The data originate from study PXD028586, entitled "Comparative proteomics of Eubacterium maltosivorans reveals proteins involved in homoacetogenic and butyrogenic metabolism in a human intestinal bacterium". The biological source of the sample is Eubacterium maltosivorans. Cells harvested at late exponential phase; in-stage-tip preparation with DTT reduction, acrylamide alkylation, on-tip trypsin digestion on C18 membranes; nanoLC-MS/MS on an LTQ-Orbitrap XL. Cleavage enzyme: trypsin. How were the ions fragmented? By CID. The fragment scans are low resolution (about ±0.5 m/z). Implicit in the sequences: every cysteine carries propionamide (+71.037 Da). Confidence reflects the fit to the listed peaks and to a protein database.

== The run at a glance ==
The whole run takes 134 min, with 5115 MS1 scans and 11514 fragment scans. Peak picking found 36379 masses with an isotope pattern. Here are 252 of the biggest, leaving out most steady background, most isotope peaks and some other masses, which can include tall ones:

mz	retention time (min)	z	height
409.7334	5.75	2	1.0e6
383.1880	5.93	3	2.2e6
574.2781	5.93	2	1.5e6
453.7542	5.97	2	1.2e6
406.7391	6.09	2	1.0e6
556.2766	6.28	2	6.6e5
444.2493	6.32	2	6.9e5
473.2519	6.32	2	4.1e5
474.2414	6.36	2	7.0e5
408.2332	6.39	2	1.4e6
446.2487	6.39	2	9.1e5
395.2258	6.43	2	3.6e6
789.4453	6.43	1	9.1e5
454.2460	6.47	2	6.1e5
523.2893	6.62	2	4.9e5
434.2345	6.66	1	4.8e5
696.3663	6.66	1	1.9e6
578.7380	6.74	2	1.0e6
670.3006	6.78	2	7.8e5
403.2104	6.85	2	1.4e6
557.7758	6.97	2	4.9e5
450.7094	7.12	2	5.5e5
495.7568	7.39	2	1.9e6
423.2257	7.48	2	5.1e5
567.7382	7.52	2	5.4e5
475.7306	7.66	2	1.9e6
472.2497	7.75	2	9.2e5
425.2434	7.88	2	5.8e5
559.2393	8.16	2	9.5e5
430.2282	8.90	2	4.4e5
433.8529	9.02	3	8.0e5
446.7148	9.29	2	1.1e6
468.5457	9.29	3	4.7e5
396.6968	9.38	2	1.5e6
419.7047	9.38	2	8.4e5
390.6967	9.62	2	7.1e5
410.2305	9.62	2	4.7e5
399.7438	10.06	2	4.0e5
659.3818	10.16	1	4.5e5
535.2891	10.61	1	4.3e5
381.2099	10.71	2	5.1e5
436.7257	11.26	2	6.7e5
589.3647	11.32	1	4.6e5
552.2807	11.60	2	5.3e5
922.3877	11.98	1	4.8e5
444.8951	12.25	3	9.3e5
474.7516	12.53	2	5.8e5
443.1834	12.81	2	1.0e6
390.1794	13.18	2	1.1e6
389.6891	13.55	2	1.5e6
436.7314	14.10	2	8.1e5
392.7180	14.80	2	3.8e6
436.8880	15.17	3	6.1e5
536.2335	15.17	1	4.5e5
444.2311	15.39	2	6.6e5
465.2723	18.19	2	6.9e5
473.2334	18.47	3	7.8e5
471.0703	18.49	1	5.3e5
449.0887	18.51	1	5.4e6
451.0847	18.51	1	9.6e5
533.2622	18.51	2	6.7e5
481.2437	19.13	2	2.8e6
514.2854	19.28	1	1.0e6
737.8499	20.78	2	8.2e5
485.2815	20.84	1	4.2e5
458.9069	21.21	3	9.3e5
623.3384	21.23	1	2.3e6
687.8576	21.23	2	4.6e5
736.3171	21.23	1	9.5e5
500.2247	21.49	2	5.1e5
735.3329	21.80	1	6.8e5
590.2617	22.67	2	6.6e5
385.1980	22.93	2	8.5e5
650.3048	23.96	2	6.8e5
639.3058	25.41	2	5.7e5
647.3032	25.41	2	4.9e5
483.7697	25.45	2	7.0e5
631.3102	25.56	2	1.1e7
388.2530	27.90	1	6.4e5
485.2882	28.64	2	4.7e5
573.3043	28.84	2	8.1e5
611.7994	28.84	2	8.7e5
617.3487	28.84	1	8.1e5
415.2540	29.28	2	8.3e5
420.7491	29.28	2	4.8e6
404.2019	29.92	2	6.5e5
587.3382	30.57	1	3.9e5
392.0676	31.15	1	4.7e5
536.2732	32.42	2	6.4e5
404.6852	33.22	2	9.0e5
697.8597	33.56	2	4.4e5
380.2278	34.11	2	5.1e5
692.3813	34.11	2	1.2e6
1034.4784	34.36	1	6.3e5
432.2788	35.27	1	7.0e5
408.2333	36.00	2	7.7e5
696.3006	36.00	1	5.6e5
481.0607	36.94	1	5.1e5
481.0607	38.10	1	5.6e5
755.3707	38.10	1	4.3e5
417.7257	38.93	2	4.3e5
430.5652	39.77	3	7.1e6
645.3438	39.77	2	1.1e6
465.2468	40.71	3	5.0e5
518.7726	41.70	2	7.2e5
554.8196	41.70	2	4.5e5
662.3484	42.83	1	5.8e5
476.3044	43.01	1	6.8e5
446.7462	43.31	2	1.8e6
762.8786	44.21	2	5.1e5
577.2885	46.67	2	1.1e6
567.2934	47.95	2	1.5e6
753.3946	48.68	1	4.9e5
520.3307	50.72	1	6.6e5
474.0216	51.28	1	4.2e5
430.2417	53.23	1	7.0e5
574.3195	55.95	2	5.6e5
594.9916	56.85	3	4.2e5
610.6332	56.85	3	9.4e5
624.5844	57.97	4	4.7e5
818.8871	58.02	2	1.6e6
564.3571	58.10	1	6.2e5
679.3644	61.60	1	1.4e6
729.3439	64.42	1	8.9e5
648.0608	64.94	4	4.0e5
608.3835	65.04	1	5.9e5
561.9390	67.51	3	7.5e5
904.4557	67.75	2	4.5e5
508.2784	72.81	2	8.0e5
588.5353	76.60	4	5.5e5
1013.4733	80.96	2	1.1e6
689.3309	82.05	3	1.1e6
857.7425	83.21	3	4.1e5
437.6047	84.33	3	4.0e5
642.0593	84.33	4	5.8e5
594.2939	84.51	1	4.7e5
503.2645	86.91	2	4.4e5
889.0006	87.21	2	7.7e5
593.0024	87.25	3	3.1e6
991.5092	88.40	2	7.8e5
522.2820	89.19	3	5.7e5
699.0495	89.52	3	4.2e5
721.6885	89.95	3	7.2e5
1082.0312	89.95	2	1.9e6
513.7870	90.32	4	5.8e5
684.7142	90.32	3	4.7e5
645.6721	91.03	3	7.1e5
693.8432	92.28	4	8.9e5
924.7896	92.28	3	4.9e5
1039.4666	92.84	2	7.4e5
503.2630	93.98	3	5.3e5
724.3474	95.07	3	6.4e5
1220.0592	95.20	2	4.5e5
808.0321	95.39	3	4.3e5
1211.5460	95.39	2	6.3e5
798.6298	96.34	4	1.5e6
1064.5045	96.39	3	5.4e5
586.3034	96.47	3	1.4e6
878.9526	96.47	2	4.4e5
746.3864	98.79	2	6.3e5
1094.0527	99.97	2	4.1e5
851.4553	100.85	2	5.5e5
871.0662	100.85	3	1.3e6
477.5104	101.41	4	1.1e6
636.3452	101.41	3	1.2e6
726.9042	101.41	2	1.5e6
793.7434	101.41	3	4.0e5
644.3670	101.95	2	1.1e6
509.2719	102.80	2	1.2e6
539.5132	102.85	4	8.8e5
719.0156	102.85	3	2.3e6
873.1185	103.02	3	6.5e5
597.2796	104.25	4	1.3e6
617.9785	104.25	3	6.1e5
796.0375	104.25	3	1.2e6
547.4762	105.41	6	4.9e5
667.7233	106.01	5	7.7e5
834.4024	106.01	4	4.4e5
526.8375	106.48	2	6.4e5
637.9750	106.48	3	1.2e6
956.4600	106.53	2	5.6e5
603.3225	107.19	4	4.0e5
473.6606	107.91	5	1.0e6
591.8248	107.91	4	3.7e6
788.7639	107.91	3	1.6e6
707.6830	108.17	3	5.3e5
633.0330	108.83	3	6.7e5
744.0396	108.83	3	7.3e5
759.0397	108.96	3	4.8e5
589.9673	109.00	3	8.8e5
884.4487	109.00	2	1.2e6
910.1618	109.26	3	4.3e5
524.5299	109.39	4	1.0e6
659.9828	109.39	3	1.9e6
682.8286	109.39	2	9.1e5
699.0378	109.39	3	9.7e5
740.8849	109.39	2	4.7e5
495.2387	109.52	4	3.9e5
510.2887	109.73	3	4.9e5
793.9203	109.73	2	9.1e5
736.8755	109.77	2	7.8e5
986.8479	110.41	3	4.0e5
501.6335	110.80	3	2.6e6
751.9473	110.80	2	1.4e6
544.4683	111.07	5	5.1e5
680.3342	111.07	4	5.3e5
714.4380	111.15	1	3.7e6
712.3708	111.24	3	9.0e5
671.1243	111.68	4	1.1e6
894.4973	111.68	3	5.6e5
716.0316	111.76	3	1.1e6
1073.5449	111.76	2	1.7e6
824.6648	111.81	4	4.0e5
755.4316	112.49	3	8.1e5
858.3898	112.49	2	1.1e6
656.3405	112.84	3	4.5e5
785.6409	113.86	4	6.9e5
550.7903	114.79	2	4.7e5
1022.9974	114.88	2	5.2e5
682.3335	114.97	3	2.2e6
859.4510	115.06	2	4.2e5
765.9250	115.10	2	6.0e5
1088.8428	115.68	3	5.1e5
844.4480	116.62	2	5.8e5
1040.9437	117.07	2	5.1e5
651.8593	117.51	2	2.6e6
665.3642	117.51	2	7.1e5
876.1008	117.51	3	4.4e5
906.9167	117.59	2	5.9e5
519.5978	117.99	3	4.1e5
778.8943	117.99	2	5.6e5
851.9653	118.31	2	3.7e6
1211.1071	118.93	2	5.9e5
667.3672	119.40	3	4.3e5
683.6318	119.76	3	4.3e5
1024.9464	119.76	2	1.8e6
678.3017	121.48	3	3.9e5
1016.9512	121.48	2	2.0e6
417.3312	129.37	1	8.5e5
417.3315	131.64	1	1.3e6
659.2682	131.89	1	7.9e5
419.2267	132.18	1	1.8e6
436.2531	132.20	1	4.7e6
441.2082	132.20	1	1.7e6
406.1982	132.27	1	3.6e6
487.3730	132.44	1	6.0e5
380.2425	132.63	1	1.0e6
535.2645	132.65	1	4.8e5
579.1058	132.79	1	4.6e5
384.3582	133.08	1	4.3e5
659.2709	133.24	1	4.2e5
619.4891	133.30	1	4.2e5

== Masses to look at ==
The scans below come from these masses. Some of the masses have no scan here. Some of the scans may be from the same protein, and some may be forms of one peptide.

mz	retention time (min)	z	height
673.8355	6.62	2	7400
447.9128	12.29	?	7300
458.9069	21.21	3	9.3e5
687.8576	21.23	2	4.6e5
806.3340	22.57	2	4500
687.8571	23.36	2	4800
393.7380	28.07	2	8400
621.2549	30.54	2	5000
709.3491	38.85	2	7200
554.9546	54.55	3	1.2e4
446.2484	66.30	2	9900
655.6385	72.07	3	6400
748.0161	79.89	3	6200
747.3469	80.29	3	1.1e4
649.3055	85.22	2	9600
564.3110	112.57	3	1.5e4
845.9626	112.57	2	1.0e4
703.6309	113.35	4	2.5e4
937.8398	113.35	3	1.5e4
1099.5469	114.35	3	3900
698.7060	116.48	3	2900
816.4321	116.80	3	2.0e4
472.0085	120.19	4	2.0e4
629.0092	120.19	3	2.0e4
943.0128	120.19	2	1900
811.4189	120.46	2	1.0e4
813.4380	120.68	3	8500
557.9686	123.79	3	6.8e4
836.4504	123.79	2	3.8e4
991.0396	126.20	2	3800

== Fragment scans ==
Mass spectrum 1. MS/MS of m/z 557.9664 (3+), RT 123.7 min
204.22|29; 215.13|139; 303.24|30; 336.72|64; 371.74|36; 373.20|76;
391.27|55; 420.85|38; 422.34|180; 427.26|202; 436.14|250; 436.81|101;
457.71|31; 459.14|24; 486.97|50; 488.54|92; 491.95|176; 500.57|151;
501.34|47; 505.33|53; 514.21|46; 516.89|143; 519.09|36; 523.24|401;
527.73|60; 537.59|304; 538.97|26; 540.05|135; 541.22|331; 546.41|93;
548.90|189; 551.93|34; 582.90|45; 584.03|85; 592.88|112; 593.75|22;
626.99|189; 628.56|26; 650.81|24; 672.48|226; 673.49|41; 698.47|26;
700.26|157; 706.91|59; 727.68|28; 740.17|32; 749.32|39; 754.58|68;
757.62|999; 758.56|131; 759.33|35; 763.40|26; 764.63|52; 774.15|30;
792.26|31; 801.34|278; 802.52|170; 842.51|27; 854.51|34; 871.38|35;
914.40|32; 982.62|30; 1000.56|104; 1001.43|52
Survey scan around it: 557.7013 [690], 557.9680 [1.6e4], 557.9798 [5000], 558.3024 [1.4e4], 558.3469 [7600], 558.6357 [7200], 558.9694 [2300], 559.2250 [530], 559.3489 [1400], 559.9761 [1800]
Best match: GTDFSHILEIADLLK
Est. probability: 0.99
From: Methylenetetrahydrofolate reductase (CPZ25_011925, A0A4P9C984)
Fragment assignments:
427.26,b8-H2O 2+
436.14,b8 2+
488.54,y4
491.95,b9-H2O 2+
582.90,y10 2+
584.03,b11-H2O 2+
592.88,b11 2+
672.48,y6
673.49,y6 13C
700.26,y12 2+
706.91,b13 2+
757.62,y13 2+
801.34,y7
802.52,y7 13C
871.38,b8
1000.56,b9
1001.43,b9 13C

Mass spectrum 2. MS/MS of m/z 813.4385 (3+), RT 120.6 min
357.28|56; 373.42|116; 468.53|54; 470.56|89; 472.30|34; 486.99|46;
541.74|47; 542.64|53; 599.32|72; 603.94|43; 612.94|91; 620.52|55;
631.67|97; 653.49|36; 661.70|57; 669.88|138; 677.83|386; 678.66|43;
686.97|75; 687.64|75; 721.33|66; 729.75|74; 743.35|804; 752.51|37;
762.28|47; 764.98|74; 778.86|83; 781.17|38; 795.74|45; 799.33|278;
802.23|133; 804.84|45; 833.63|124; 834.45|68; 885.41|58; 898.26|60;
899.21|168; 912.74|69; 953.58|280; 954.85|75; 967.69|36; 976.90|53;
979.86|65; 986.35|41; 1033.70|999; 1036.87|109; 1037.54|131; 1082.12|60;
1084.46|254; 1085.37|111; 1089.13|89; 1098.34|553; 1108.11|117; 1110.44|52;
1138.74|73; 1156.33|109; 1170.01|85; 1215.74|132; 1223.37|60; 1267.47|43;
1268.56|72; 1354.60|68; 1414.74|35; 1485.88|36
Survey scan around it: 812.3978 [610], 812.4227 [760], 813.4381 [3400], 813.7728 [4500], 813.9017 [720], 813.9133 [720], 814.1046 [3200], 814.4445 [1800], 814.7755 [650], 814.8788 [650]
Best match: NNTKIPLTDILMMPDAAILEPK
Est. probability: 0.99
From: Butanol dehydrogenase (CPZ25_012435, A0A4P9CB95)
Fragment assignments:
373.42,y3
653.49,y6-NH3
677.83,b12 2+
743.35,b13 2+
778.86,y14 2+
953.58,y9
1033.70,b19 2+
1084.46,y10
1085.37,y10 13C
1089.13,b20-H2O 2+
1098.34,b20 2+
1215.74,y11
1485.88,b13

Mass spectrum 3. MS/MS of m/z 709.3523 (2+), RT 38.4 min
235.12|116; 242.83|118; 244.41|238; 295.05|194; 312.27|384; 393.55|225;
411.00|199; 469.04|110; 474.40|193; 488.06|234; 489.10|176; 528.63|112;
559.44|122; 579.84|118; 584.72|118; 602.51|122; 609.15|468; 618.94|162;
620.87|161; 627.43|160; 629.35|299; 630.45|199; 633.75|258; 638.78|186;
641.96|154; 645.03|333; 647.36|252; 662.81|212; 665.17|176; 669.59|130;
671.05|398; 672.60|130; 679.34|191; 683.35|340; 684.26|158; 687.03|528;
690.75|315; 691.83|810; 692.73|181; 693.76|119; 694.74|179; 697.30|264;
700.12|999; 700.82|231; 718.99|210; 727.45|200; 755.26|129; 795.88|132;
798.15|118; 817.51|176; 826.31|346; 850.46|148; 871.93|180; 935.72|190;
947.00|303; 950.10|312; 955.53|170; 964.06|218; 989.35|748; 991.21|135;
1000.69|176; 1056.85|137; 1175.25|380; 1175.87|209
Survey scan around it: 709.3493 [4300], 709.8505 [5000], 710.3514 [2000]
Best match: NQSVYENEPLPK
Est. probability: 0.98
From: MBG domain-containing protein (CPZ25_016610, A0A4P9CD78)
Fragment assignments:
242.83,b2
411.00,b4-H2O
697.30,y6
700.12,p-H2O 2+
826.31,y7
989.35,y8
1175.25,y10

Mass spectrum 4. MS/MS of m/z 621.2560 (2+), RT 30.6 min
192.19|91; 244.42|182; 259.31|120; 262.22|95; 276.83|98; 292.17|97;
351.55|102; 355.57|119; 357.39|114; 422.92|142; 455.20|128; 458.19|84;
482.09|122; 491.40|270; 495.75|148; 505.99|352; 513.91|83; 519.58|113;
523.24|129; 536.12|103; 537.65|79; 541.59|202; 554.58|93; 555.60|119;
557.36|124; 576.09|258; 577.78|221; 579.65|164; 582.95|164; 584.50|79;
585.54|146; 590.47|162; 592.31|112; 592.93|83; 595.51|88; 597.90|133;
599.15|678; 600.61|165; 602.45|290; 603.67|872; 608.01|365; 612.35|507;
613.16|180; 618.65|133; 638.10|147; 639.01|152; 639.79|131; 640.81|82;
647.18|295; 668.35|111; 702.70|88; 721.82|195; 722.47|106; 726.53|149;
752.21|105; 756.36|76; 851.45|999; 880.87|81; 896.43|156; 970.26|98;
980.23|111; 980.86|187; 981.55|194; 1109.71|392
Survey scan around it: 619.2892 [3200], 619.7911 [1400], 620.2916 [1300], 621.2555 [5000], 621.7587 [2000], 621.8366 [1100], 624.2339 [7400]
Best match: YTDRWEEEN
Est. probability: 0.95
From: ABC transporter ATP-binding protein (CPZ25_008135, A0A4P9C720)
Fragment assignments:
262.22,y2
612.35,p-H2O 2+
722.47,b5
851.45,b6
1109.71,b8

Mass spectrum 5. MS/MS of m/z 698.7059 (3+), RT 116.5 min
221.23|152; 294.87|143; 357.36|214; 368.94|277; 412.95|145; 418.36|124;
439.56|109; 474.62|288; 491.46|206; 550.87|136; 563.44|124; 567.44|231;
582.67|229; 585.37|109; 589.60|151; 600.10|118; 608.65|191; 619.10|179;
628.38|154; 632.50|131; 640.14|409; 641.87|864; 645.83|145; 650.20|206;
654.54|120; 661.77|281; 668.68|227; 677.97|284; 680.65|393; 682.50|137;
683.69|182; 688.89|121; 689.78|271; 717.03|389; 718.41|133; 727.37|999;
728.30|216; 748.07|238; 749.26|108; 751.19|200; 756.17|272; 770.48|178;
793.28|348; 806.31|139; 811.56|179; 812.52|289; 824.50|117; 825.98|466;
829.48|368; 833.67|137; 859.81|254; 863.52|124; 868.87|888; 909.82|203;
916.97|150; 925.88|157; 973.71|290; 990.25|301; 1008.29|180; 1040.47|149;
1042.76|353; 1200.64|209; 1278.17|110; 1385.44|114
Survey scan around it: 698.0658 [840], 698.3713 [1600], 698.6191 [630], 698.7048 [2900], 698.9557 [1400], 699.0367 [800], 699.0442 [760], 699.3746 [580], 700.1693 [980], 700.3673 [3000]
Best match: ELTKDMDCYVLAGIIPLK at M+1
Est. probability: 0.99
From: Methylenetetrahydrofolate reductase (CPZ25_011925, A0A4P9C984)
Fragment assignments:
357.36,y3
412.95,y8 2+
640.14,y6
718.41,b6
727.37,b12 2+
756.17,b13 2+
811.56,y14 2+
812.52,b14 2+
824.50,y8
868.87,b15 2+
925.88,y16 2+

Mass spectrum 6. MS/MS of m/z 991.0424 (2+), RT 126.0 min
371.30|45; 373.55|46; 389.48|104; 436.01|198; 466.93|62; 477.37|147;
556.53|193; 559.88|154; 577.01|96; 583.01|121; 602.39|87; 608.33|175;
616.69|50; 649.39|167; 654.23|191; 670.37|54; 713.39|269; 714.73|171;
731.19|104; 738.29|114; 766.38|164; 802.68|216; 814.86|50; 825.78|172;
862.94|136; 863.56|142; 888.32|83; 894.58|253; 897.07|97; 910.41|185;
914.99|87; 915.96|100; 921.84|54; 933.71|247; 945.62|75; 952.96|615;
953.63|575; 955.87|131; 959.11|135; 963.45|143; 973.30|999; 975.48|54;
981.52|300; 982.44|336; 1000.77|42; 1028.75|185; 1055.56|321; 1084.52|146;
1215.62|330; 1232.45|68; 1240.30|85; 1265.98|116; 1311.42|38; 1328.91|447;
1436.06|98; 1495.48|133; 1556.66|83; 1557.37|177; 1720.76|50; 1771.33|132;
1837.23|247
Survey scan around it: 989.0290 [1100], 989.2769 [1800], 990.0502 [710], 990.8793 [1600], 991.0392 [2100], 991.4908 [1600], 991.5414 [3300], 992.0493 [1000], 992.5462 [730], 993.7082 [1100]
Relative to scan 2, this peptide measures about 457.22 Da lighter. The peaks in common include that scan's y3, y9, y10 and y11. Moved by the same mass: that scan's b13 to 1028.75 (b9 here).
Best match: IPLTDILMMPDAAILEPK
Est. probability: 0.99
From: Butanol dehydrogenase (CPZ25_012435, A0A4P9CB95)
Fragment assignments:
373.55,y3
477.37,y9 2+
608.33,y11 2+
670.37,y6
766.38,b7
953.63,y9
982.44,p-H2O 2+
1000.77,a9
1028.75,b9
1084.52,y10
1215.62,y11
1328.91,y12
1556.66,y14

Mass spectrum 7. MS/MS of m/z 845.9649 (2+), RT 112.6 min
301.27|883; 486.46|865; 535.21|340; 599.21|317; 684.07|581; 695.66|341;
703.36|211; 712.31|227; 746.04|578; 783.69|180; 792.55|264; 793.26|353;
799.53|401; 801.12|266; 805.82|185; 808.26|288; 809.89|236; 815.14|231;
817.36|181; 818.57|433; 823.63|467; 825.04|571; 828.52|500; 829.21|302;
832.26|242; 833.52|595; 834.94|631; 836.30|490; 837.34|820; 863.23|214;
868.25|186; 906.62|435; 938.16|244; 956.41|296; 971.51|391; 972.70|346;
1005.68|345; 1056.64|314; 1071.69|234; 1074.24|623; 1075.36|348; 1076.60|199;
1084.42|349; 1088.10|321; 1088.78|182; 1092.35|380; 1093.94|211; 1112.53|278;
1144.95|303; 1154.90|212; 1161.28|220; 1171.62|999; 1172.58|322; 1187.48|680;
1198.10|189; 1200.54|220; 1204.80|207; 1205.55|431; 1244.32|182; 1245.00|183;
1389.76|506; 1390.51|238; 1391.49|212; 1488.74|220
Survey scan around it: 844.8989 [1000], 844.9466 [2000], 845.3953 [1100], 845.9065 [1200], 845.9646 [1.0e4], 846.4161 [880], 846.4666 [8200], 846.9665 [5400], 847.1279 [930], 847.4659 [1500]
Best match: SITSMSIMQLIGKPGK
Est. probability: 0.99
From: ABC transporter ATP-binding protein (CPZ25_008135, A0A4P9C720)
Fragment assignments:
301.27,y3
486.46,y9 2+ or y5
599.21,y6
712.31,y7
746.04,y14 2+
971.51,y9
1084.42,y10
1092.35,b10
1171.62,y11
1172.58,y11 13C
1205.55,b11
1389.76,y13

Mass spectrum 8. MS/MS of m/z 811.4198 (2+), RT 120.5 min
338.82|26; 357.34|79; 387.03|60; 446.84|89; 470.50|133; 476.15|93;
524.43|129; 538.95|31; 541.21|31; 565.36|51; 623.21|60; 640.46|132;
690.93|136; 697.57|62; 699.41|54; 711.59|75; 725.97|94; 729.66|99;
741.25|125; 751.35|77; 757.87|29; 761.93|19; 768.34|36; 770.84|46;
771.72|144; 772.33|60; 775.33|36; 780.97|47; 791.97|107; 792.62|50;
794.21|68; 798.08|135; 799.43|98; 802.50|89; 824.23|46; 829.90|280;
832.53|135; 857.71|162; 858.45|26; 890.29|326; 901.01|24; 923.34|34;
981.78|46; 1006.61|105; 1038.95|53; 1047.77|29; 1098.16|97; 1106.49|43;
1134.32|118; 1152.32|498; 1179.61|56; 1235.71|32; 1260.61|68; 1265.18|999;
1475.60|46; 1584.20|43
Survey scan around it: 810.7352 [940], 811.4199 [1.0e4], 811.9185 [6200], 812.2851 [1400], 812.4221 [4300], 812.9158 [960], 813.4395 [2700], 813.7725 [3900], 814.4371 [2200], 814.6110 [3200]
Best match: DMDCYVLAGIIPLK
Est. probability: 0.99
From: Methylenetetrahydrofolate reductase (CPZ25_011925, A0A4P9C984)
Fragment assignments:
357.34,y3
470.50,y4
565.36,y5-H2O
623.21,y6-NH3
640.46,y6
711.59,y7
798.08,b6
802.50,p-H2O 2+
1134.32,b10-H2O
1152.32,b10
1260.61,y11
1265.18,b11
1475.60,b13

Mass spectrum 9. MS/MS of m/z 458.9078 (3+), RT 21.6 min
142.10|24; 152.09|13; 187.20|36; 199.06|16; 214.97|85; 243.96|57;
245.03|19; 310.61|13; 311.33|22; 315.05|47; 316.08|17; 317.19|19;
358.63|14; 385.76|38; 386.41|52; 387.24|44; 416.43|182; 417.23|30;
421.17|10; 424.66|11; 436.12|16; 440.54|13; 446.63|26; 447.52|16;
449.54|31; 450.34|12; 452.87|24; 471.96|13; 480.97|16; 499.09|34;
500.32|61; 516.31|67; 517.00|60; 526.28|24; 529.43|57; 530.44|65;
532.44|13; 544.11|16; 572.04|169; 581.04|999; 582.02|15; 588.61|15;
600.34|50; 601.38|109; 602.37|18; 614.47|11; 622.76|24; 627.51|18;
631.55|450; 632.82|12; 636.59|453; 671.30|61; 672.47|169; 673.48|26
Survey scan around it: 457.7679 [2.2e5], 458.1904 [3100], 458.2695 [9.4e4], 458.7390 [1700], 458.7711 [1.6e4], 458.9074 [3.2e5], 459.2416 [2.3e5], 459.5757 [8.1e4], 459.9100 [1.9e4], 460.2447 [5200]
Best match: LTEAEDKAAEGIK
Est. probability: 0.99
From: Methylenetetrahydrofolate reductase (CPZ25_011925, A0A4P9C984)
Fragment assignments:
214.97,b2
416.43,y8 2+
499.09,y5-H2O
572.04,y11-H2O 2+ or y11-NH3 2+
581.04,y11 2+
631.55,y12 2+

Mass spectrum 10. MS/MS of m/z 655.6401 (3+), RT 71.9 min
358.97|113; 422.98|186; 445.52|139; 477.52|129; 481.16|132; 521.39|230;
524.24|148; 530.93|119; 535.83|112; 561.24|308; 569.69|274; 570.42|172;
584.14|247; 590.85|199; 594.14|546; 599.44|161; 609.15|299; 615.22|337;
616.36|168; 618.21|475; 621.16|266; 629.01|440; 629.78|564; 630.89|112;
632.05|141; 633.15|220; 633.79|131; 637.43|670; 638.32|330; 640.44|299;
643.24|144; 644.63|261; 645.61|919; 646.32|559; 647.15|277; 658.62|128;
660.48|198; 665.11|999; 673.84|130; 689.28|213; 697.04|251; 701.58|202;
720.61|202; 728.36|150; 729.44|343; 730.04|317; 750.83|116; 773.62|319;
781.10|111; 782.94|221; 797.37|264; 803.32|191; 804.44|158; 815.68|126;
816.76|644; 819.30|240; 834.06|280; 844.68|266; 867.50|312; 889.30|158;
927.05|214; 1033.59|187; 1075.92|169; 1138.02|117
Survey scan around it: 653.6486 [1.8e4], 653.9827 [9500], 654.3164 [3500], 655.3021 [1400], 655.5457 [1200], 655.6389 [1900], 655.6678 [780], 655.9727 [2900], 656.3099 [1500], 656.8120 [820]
Best match: ETEFEAAPVTYDGELHR at M+1
Est. probability: 0.80
From: MBG domain-containing protein (CPZ25_016610, A0A4P9CD78), if the peptide is right
Fragment assignments:
594.14,y10 2+
618.21,b5-H2O
629.78,y11 2+
665.11,y12 2+
689.28,b6-H2O
697.04,b13-H2O 2+
729.44,y13 2+
867.50,y15 2+
889.30,y7

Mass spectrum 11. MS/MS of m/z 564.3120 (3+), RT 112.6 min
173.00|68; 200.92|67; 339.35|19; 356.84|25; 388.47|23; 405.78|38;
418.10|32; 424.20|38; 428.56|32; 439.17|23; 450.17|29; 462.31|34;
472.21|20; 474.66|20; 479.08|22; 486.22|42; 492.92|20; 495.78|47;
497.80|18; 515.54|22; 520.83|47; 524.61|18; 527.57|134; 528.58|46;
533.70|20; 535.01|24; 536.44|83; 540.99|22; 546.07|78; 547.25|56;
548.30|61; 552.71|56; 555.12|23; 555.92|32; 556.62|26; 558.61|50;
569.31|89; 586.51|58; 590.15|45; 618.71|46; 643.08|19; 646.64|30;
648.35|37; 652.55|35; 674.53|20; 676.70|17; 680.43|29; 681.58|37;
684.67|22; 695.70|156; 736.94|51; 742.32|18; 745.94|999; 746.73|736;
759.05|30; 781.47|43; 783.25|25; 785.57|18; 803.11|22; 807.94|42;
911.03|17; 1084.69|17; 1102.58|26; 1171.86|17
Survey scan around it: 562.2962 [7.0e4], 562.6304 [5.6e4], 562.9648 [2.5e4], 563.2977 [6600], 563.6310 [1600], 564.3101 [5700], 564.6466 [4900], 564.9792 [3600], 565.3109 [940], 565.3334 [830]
Best match: SITSMSIMQLIGKPGK
Est. probability: 0.90
From: ABC transporter ATP-binding protein (CPZ25_008135, A0A4P9C720)
Fragment assignments:
586.51,y11 2+
695.70,y13 2+ or b13 2+
745.94,y14 2+
1084.69,y10

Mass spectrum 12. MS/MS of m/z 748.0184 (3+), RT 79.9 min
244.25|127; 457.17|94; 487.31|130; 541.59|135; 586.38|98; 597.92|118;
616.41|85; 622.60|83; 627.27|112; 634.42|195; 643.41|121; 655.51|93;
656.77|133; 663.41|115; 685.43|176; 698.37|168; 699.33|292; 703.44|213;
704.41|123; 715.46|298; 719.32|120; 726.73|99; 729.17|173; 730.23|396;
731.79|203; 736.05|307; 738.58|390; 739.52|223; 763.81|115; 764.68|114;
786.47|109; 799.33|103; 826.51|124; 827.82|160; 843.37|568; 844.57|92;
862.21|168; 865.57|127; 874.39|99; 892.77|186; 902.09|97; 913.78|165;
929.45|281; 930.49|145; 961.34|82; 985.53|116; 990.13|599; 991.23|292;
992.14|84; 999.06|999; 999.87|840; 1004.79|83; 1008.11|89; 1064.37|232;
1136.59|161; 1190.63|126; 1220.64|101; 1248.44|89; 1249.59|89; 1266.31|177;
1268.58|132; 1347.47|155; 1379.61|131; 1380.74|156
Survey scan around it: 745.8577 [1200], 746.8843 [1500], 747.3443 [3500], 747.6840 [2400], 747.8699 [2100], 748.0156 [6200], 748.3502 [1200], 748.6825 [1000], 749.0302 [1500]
Best match: EEGVCDGAHIMAIGAEENVPK at M+2
Est. probability: 0.99
From: Methylenetetrahydrofolate reductase (CPZ25_011925, A0A4P9C984)
Fragment assignments:
244.25,y2
457.17,y4
541.59,b10 2+
586.38,y5
699.33,b13 2+
715.46,y6
763.81,b15 2+
786.47,y7
826.51,y16 2+
827.82,b16 2+
843.37,y8
892.77,b17 2+
913.78,y17 2+
990.13,b19-H2O 2+
999.06,b19 2+
1379.61,b13-H2O

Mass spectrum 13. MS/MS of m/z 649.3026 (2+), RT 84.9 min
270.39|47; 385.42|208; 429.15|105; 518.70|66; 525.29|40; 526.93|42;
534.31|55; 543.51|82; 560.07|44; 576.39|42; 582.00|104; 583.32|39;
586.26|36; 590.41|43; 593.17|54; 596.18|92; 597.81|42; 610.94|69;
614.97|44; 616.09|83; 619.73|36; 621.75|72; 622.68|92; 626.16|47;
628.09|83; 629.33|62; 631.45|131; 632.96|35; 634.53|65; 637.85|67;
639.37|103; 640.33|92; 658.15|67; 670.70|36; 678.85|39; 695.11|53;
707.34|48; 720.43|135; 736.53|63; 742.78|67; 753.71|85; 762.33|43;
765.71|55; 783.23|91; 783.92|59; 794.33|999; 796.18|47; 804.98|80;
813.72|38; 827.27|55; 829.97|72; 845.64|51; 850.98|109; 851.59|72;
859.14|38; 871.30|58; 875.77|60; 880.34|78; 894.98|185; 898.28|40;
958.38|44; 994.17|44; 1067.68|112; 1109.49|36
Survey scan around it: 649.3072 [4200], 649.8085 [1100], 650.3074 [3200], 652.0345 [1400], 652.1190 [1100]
Best match: ETFDFDGTPIR
Est. probability: 0.45
From: GTPase Der (der, A0A4P9C473), if the peptide is right
Fragment assignments:
270.39,y2-H2O
385.42,y3
543.51,y5
794.33,b7-H2O
1067.68,y9

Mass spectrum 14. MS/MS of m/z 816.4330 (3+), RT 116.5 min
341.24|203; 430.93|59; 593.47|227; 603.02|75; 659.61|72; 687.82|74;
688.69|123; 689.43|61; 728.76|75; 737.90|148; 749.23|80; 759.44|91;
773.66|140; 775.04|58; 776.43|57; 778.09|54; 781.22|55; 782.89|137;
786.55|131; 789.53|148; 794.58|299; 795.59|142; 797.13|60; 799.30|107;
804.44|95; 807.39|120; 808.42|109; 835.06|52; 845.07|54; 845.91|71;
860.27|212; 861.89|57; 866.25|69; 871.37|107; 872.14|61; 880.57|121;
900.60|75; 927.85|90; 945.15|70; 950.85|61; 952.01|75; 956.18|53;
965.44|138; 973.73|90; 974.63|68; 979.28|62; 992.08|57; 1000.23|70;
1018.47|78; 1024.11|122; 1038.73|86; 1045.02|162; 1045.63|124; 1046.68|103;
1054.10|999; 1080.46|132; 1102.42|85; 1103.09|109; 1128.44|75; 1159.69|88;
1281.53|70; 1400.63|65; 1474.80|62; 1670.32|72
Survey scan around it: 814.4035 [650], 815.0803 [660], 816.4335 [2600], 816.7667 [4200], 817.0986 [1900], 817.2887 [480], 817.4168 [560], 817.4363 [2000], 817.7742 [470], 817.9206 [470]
Best match: SSLLQQTLEAGKFAITAEM(ox)APPK
Est. probability: 0.99
From: Methylenetetrahydrofolate reductase (CPZ25_011925, A0A4P9C984)
Fragment assignments:
341.24,y3
430.93,y8 2+
688.69,y13 2+ or y6
737.90,b14 2+
759.44,y7
794.58,b15 2+
845.07,b16 2+
860.27,y8
871.37,b8
880.57,b17 2+
945.15,b18 2+
973.73,y9
974.63,y9 13C
1018.47,b19 2+
1024.11,y19 2+
1045.02,b20-H2O 2+
1054.10,b20 2+
1080.46,y20 2+
1102.42,b21 2+
1474.80,b14

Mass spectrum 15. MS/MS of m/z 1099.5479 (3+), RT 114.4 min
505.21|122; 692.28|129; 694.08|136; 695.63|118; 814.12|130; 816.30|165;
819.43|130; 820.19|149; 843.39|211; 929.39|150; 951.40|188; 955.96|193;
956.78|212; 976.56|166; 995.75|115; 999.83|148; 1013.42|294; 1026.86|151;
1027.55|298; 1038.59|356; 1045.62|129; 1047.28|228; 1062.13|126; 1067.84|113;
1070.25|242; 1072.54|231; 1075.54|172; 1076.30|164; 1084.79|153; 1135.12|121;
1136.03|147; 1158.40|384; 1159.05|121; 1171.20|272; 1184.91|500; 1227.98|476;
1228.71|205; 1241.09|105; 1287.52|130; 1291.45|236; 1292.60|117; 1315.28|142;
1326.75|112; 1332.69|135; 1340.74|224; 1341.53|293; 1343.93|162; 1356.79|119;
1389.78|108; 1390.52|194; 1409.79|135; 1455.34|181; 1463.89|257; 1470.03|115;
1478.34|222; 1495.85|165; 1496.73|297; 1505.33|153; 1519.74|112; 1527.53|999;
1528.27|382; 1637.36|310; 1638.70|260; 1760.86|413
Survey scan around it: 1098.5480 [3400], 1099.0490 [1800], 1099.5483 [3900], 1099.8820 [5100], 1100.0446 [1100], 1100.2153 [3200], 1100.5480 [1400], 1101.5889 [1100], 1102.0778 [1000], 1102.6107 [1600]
Best match: IAGEFVAQLKEEGVCDGAHIMAIGAEENVPK
Est. probability: 0.99
From: Methylenetetrahydrofolate reductase (CPZ25_011925, A0A4P9C984)
Fragment assignments:
816.30,b8
843.39,y8
929.39,b9
1013.42,b19 2+ or y28-H2O 3+
1027.55,y10
1038.59,y29 3+
1070.25,b20 2+
1136.03,b21 2+
1158.40,y11
1171.20,b22 2+
1184.91,y22 2+
1227.98,b23 2+
1241.09,y23 2+
1340.74,y25 2+
1390.52,y26 2+
1463.89,y27 2+
1527.53,b29 2+
1528.27,y28 2+
1760.86,b16

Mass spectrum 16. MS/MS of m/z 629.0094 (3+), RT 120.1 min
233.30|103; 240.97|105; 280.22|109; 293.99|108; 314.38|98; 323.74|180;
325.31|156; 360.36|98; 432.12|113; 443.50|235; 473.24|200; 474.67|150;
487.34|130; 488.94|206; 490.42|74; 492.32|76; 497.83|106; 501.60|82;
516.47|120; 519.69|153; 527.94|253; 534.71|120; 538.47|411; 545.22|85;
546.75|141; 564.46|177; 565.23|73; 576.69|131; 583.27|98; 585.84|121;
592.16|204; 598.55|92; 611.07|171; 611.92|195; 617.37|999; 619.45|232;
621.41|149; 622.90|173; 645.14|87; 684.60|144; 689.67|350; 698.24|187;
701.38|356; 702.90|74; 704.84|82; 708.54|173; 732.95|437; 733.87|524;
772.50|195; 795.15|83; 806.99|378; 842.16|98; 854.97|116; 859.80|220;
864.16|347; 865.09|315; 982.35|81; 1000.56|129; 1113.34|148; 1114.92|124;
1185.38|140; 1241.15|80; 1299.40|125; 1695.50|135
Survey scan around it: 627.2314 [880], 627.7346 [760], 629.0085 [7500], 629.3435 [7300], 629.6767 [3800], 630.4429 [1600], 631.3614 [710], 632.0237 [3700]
Relative to scan 1, this peptide measures about 213.13 Da heavier. The peaks in common include that scan's b9. Moved by the same mass, divided by the ion's charge: that scan's y4 to 701.38 (y6 here), y10 2+ to 689.67 (y12 2+ here), y13 2+ to 864.16 (y15 2+ here).
Best match: GTDFSHILEIADLLKGR
Est. probability: 0.99
From: Methylenetetrahydrofolate reductase (CPZ25_011925, A0A4P9C984)
Fragment assignments:
293.99,y5 2+
360.36,y3
443.50,y8 2+
473.24,y4
488.94,y13 3+
490.42,b5-H2O
538.47,y14 3+
564.46,y10 2+
611.92,y11-H2O 2+
645.14,b6
689.67,y12 2+
701.38,y6
732.95,y13 2+
772.50,y7
854.97,y15-H2O 2+
864.16,y15 2+
982.35,b9-H2O
1000.56,b9
1113.34,b10
1299.40,b12

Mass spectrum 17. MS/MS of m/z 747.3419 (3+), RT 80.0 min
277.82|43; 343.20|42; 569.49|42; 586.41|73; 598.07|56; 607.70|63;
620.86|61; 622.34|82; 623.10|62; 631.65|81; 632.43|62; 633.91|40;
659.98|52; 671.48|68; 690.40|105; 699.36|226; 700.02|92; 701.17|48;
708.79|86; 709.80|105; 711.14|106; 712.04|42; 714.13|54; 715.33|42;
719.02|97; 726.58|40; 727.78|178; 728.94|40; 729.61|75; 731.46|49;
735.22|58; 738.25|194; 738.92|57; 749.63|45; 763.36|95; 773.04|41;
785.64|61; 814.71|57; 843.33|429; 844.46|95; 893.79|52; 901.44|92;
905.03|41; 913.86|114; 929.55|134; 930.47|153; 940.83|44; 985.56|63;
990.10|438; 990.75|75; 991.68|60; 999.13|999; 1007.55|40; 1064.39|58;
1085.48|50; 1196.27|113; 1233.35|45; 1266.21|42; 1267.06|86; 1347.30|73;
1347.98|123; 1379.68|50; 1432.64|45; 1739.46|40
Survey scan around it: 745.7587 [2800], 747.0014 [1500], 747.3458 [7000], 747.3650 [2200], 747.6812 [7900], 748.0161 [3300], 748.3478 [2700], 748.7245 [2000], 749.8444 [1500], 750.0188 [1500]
Against scan 15, the neutral mass is about 1056.62 Da lighter. Recurring here: that scan's y8. Moved by the same mass, divided by the ion's charge: scan 15's b23 2+ to 699.36 (b13 2+ here), b29 2+ to 999.13 (b19 2+ here).
Best match: EEGVCDGAHIMAIGAEENVPK
Est. probability: 0.90
From: Methylenetetrahydrofolate reductase (CPZ25_011925, A0A4P9C984)
Fragment assignments:
343.20,y3
586.41,y5
633.91,b12-H2O 2+
690.40,b13-H2O 2+
699.36,b13 2+
719.02,b14-H2O 2+
727.78,b14 2+
731.46,y14-H2O 2+
763.36,b15 2+
843.33,y8
844.46,y8 13C
913.86,y17 2+
990.10,b19-H2O 2+
999.13,b19 2+
1064.39,b10-H2O
1379.68,b13-H2O

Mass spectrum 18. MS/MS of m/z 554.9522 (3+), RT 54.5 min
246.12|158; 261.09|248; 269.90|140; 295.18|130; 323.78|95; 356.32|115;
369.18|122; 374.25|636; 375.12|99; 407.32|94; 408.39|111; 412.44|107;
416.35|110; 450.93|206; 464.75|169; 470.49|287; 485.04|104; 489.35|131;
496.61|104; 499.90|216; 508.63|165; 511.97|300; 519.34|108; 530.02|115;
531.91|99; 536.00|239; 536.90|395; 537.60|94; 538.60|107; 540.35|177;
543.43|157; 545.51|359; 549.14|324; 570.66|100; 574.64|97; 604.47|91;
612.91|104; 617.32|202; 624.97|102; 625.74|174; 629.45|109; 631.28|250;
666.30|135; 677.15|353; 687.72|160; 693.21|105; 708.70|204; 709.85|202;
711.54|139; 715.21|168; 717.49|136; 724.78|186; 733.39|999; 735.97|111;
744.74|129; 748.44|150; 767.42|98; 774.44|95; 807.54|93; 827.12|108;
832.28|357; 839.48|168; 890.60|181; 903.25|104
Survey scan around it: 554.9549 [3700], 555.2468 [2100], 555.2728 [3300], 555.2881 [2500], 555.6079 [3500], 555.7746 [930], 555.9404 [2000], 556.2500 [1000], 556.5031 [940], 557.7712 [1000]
Best match: ERPELVDLDGHQVR
Est. probability: 0.95
From: ABC transporter ATP-binding protein (CPZ25_008135, A0A4P9C720)
Fragment assignments:
470.49,y8 2+
549.14,p-H2O 3+
711.54,y6
839.48,b7

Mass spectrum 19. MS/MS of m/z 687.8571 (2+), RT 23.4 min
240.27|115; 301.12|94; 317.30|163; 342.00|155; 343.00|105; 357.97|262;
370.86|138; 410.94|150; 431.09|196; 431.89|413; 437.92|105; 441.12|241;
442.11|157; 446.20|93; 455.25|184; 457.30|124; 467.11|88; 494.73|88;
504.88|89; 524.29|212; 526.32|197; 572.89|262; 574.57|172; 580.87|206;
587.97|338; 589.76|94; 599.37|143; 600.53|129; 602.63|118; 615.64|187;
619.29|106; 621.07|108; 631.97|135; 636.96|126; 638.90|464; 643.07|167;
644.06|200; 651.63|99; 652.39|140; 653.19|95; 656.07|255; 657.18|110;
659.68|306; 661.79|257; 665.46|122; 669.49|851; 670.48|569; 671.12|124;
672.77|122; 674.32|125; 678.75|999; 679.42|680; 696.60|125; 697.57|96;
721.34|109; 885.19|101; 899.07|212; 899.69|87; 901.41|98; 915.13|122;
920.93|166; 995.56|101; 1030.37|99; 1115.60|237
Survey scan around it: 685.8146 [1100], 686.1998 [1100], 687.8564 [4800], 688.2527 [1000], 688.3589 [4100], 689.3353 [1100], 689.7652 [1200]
Best match: LTEAEDKAAEGIK
Est. probability: 0.98
From: Methylenetetrahydrofolate reductase (CPZ25_011925, A0A4P9C984)
Fragment assignments:
317.30,y3
446.20,y4
526.32,b5-H2O
580.87,y11 2+
678.75,p-H2O 2+
1115.60,b11

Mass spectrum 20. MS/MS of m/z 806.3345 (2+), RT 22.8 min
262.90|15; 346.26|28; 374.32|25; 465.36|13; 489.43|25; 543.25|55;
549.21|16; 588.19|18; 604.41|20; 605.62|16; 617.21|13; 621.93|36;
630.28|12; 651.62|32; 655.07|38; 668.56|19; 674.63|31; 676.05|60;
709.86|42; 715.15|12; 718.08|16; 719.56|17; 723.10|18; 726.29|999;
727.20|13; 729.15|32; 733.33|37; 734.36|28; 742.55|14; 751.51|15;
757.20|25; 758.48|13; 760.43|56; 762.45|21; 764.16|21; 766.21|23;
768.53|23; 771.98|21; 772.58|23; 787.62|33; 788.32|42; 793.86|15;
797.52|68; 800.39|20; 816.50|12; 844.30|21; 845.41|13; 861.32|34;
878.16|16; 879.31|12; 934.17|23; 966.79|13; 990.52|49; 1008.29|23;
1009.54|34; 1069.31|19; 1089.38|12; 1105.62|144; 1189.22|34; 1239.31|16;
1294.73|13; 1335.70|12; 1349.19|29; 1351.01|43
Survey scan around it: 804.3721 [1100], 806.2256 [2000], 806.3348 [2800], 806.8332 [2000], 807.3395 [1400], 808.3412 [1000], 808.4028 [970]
Best match: VYDEDEQEDDNLK
Est. probability: 0.99
From: GTPase Der (der, A0A4P9C473)
Fragment assignments:
374.32,y3
797.52,p-H2O 2+
844.30,y7-NH3
845.41,y7-NH3 13C
1008.29,b8
1105.62,y9

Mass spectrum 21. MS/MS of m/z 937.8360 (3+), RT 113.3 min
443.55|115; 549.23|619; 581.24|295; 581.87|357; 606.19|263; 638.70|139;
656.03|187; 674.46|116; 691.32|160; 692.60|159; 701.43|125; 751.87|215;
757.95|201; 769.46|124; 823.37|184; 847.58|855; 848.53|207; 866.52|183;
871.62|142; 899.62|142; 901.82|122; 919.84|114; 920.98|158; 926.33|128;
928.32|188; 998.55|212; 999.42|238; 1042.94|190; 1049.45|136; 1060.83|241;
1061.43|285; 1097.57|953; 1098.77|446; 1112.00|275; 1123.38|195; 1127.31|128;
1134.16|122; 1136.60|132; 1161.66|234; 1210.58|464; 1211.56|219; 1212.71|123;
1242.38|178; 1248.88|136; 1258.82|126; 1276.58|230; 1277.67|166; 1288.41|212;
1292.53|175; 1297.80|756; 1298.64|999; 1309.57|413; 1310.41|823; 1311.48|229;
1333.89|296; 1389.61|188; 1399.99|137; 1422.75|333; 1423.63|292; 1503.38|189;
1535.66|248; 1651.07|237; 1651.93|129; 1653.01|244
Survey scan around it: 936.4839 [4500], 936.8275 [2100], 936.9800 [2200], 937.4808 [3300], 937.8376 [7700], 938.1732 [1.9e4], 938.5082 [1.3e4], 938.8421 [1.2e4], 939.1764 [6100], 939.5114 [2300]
Best match: AIAAVDRSDVVLVLIDGEKGVTEQDAK
Est. probability: 0.99
From: GTPase Der (der, A0A4P9C473)
Fragment assignments:
549.23,b11 2+
581.24,y11 2+
638.70,y18 3+ or y12 2+
691.32,y6
751.87,y14 2+
757.95,y21 3+
847.58,y8
848.53,y8 13C
899.62,b9
998.55,b10
1061.43,b21 2+
1097.57,b11
1098.77,b11 13C
1112.00,b22 2+
1136.60,y21 2+
1161.66,y11
1210.58,b12
1211.56,b12 13C
1276.58,y12
1277.67,y12 13C
1297.80,b25 2+
1309.57,b13
1389.61,y13
1422.75,b14
1423.63,b14 13C
1651.07,b16
1651.93,b16 13C

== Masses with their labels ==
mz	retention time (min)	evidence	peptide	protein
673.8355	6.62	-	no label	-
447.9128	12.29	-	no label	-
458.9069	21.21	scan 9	LTEAEDKAAEGIK	Methylenetetrahydrofolate reductase (A0A4P9C984)
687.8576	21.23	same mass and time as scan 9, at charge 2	LTEAEDKAAEGIK	Methylenetetrahydrofolate reductase (A0A4P9C984)
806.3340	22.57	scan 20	VYDEDEQEDDNLK	der
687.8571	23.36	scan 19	LTEAEDKAAEGIK	Methylenetetrahydrofolate reductase (A0A4P9C984)
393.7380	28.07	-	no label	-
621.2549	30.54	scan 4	YTDRWEEEN	ABC transporter ATP-binding protein (A0A4P9C720)
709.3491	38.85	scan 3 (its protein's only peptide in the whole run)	NQSVYENEPLPK	MBG domain-containing protein (A0A4P9CD78) (rests on one peptide)
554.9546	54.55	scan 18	ERPELVDLDGHQVR	ABC transporter ATP-binding protein (A0A4P9C720)
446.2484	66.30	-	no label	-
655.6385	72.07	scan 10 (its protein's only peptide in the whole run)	ETEFEAAPVTYDGELHR at M+1 (uncertain)	MBG domain-containing protein (A0A4P9CD78), if the peptide is right (rests on one peptide)
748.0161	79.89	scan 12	EEGVCDGAHIMAIGAEENVPK at M+2	Methylenetetrahydrofolate reductase (A0A4P9C984)
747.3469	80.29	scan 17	EEGVCDGAHIMAIGAEENVPK	Methylenetetrahydrofolate reductase (A0A4P9C984)
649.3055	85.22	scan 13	ETFDFDGTPIR (only a guess)	der, if the peptide is right
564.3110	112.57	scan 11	SITSMSIMQLIGKPGK	ABC transporter ATP-binding protein (A0A4P9C720)
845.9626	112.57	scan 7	SITSMSIMQLIGKPGK	ABC transporter ATP-binding protein (A0A4P9C720)
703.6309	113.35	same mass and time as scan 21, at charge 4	AIAAVDRSDVVLVLIDGEKGVTEQDAK	der
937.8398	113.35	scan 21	AIAAVDRSDVVLVLIDGEKGVTEQDAK	der
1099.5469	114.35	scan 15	IAGEFVAQLKEEGVCDGAHIMAIGAEENVPK	Methylenetetrahydrofolate reductase (A0A4P9C984)
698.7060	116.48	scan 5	ELTKDMDCYVLAGIIPLK at M+1	Methylenetetrahydrofolate reductase (A0A4P9C984)
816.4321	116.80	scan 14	SSLLQQTLEAGKFAITAEM(ox)APPK	Methylenetetrahydrofolate reductase (A0A4P9C984)
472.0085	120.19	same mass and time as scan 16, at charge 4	GTDFSHILEIADLLKGR	Methylenetetrahydrofolate reductase (A0A4P9C984)
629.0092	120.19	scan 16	GTDFSHILEIADLLKGR	Methylenetetrahydrofolate reductase (A0A4P9C984)
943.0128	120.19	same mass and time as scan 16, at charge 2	GTDFSHILEIADLLKGR	Methylenetetrahydrofolate reductase (A0A4P9C984)
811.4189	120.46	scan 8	DMDCYVLAGIIPLK	Methylenetetrahydrofolate reductase (A0A4P9C984)
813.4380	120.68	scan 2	NNTKIPLTDILMMPDAAILEPK	Butanol dehydrogenase (A0A4P9CB95)
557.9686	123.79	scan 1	GTDFSHILEIADLLK	Methylenetetrahydrofolate reductase (A0A4P9C984)
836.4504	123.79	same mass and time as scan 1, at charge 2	GTDFSHILEIADLLK	Methylenetetrahydrofolate reductase (A0A4P9C984)
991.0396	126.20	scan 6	IPLTDILMMPDAAILEPK	Butanol dehydrogenase (A0A4P9CB95)

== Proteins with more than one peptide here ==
- Scans 1, 5, 8, 9, 12, 14, 15, 16, 17 and 19: 8 peptides of Methylenetetrahydrofolate reductase (CPZ25_011925, A0A4P9C984). These scans cover residues 6-45, 204-221 and 246-289 of its 296 residues.
- Scans 2 and 6: 2 peptides of Butanol dehydrogenase (CPZ25_012435, A0A4P9CB95). These scans cover residues 153-174 of its 385 residues.
- Scans 4, 7, 11 and 18: 3 peptides of ABC transporter ATP-binding protein (CPZ25_008135, A0A4P9C720). These scans cover residues 47-62, 300-313 and 317-325 of its 325 residues.
- Scans 20 and 21: 2 peptides of GTPase Der (der, A0A4P9C473). These scans cover residues 167-179 and 253-279 of its 439 residues. Scan 13 may belong here too.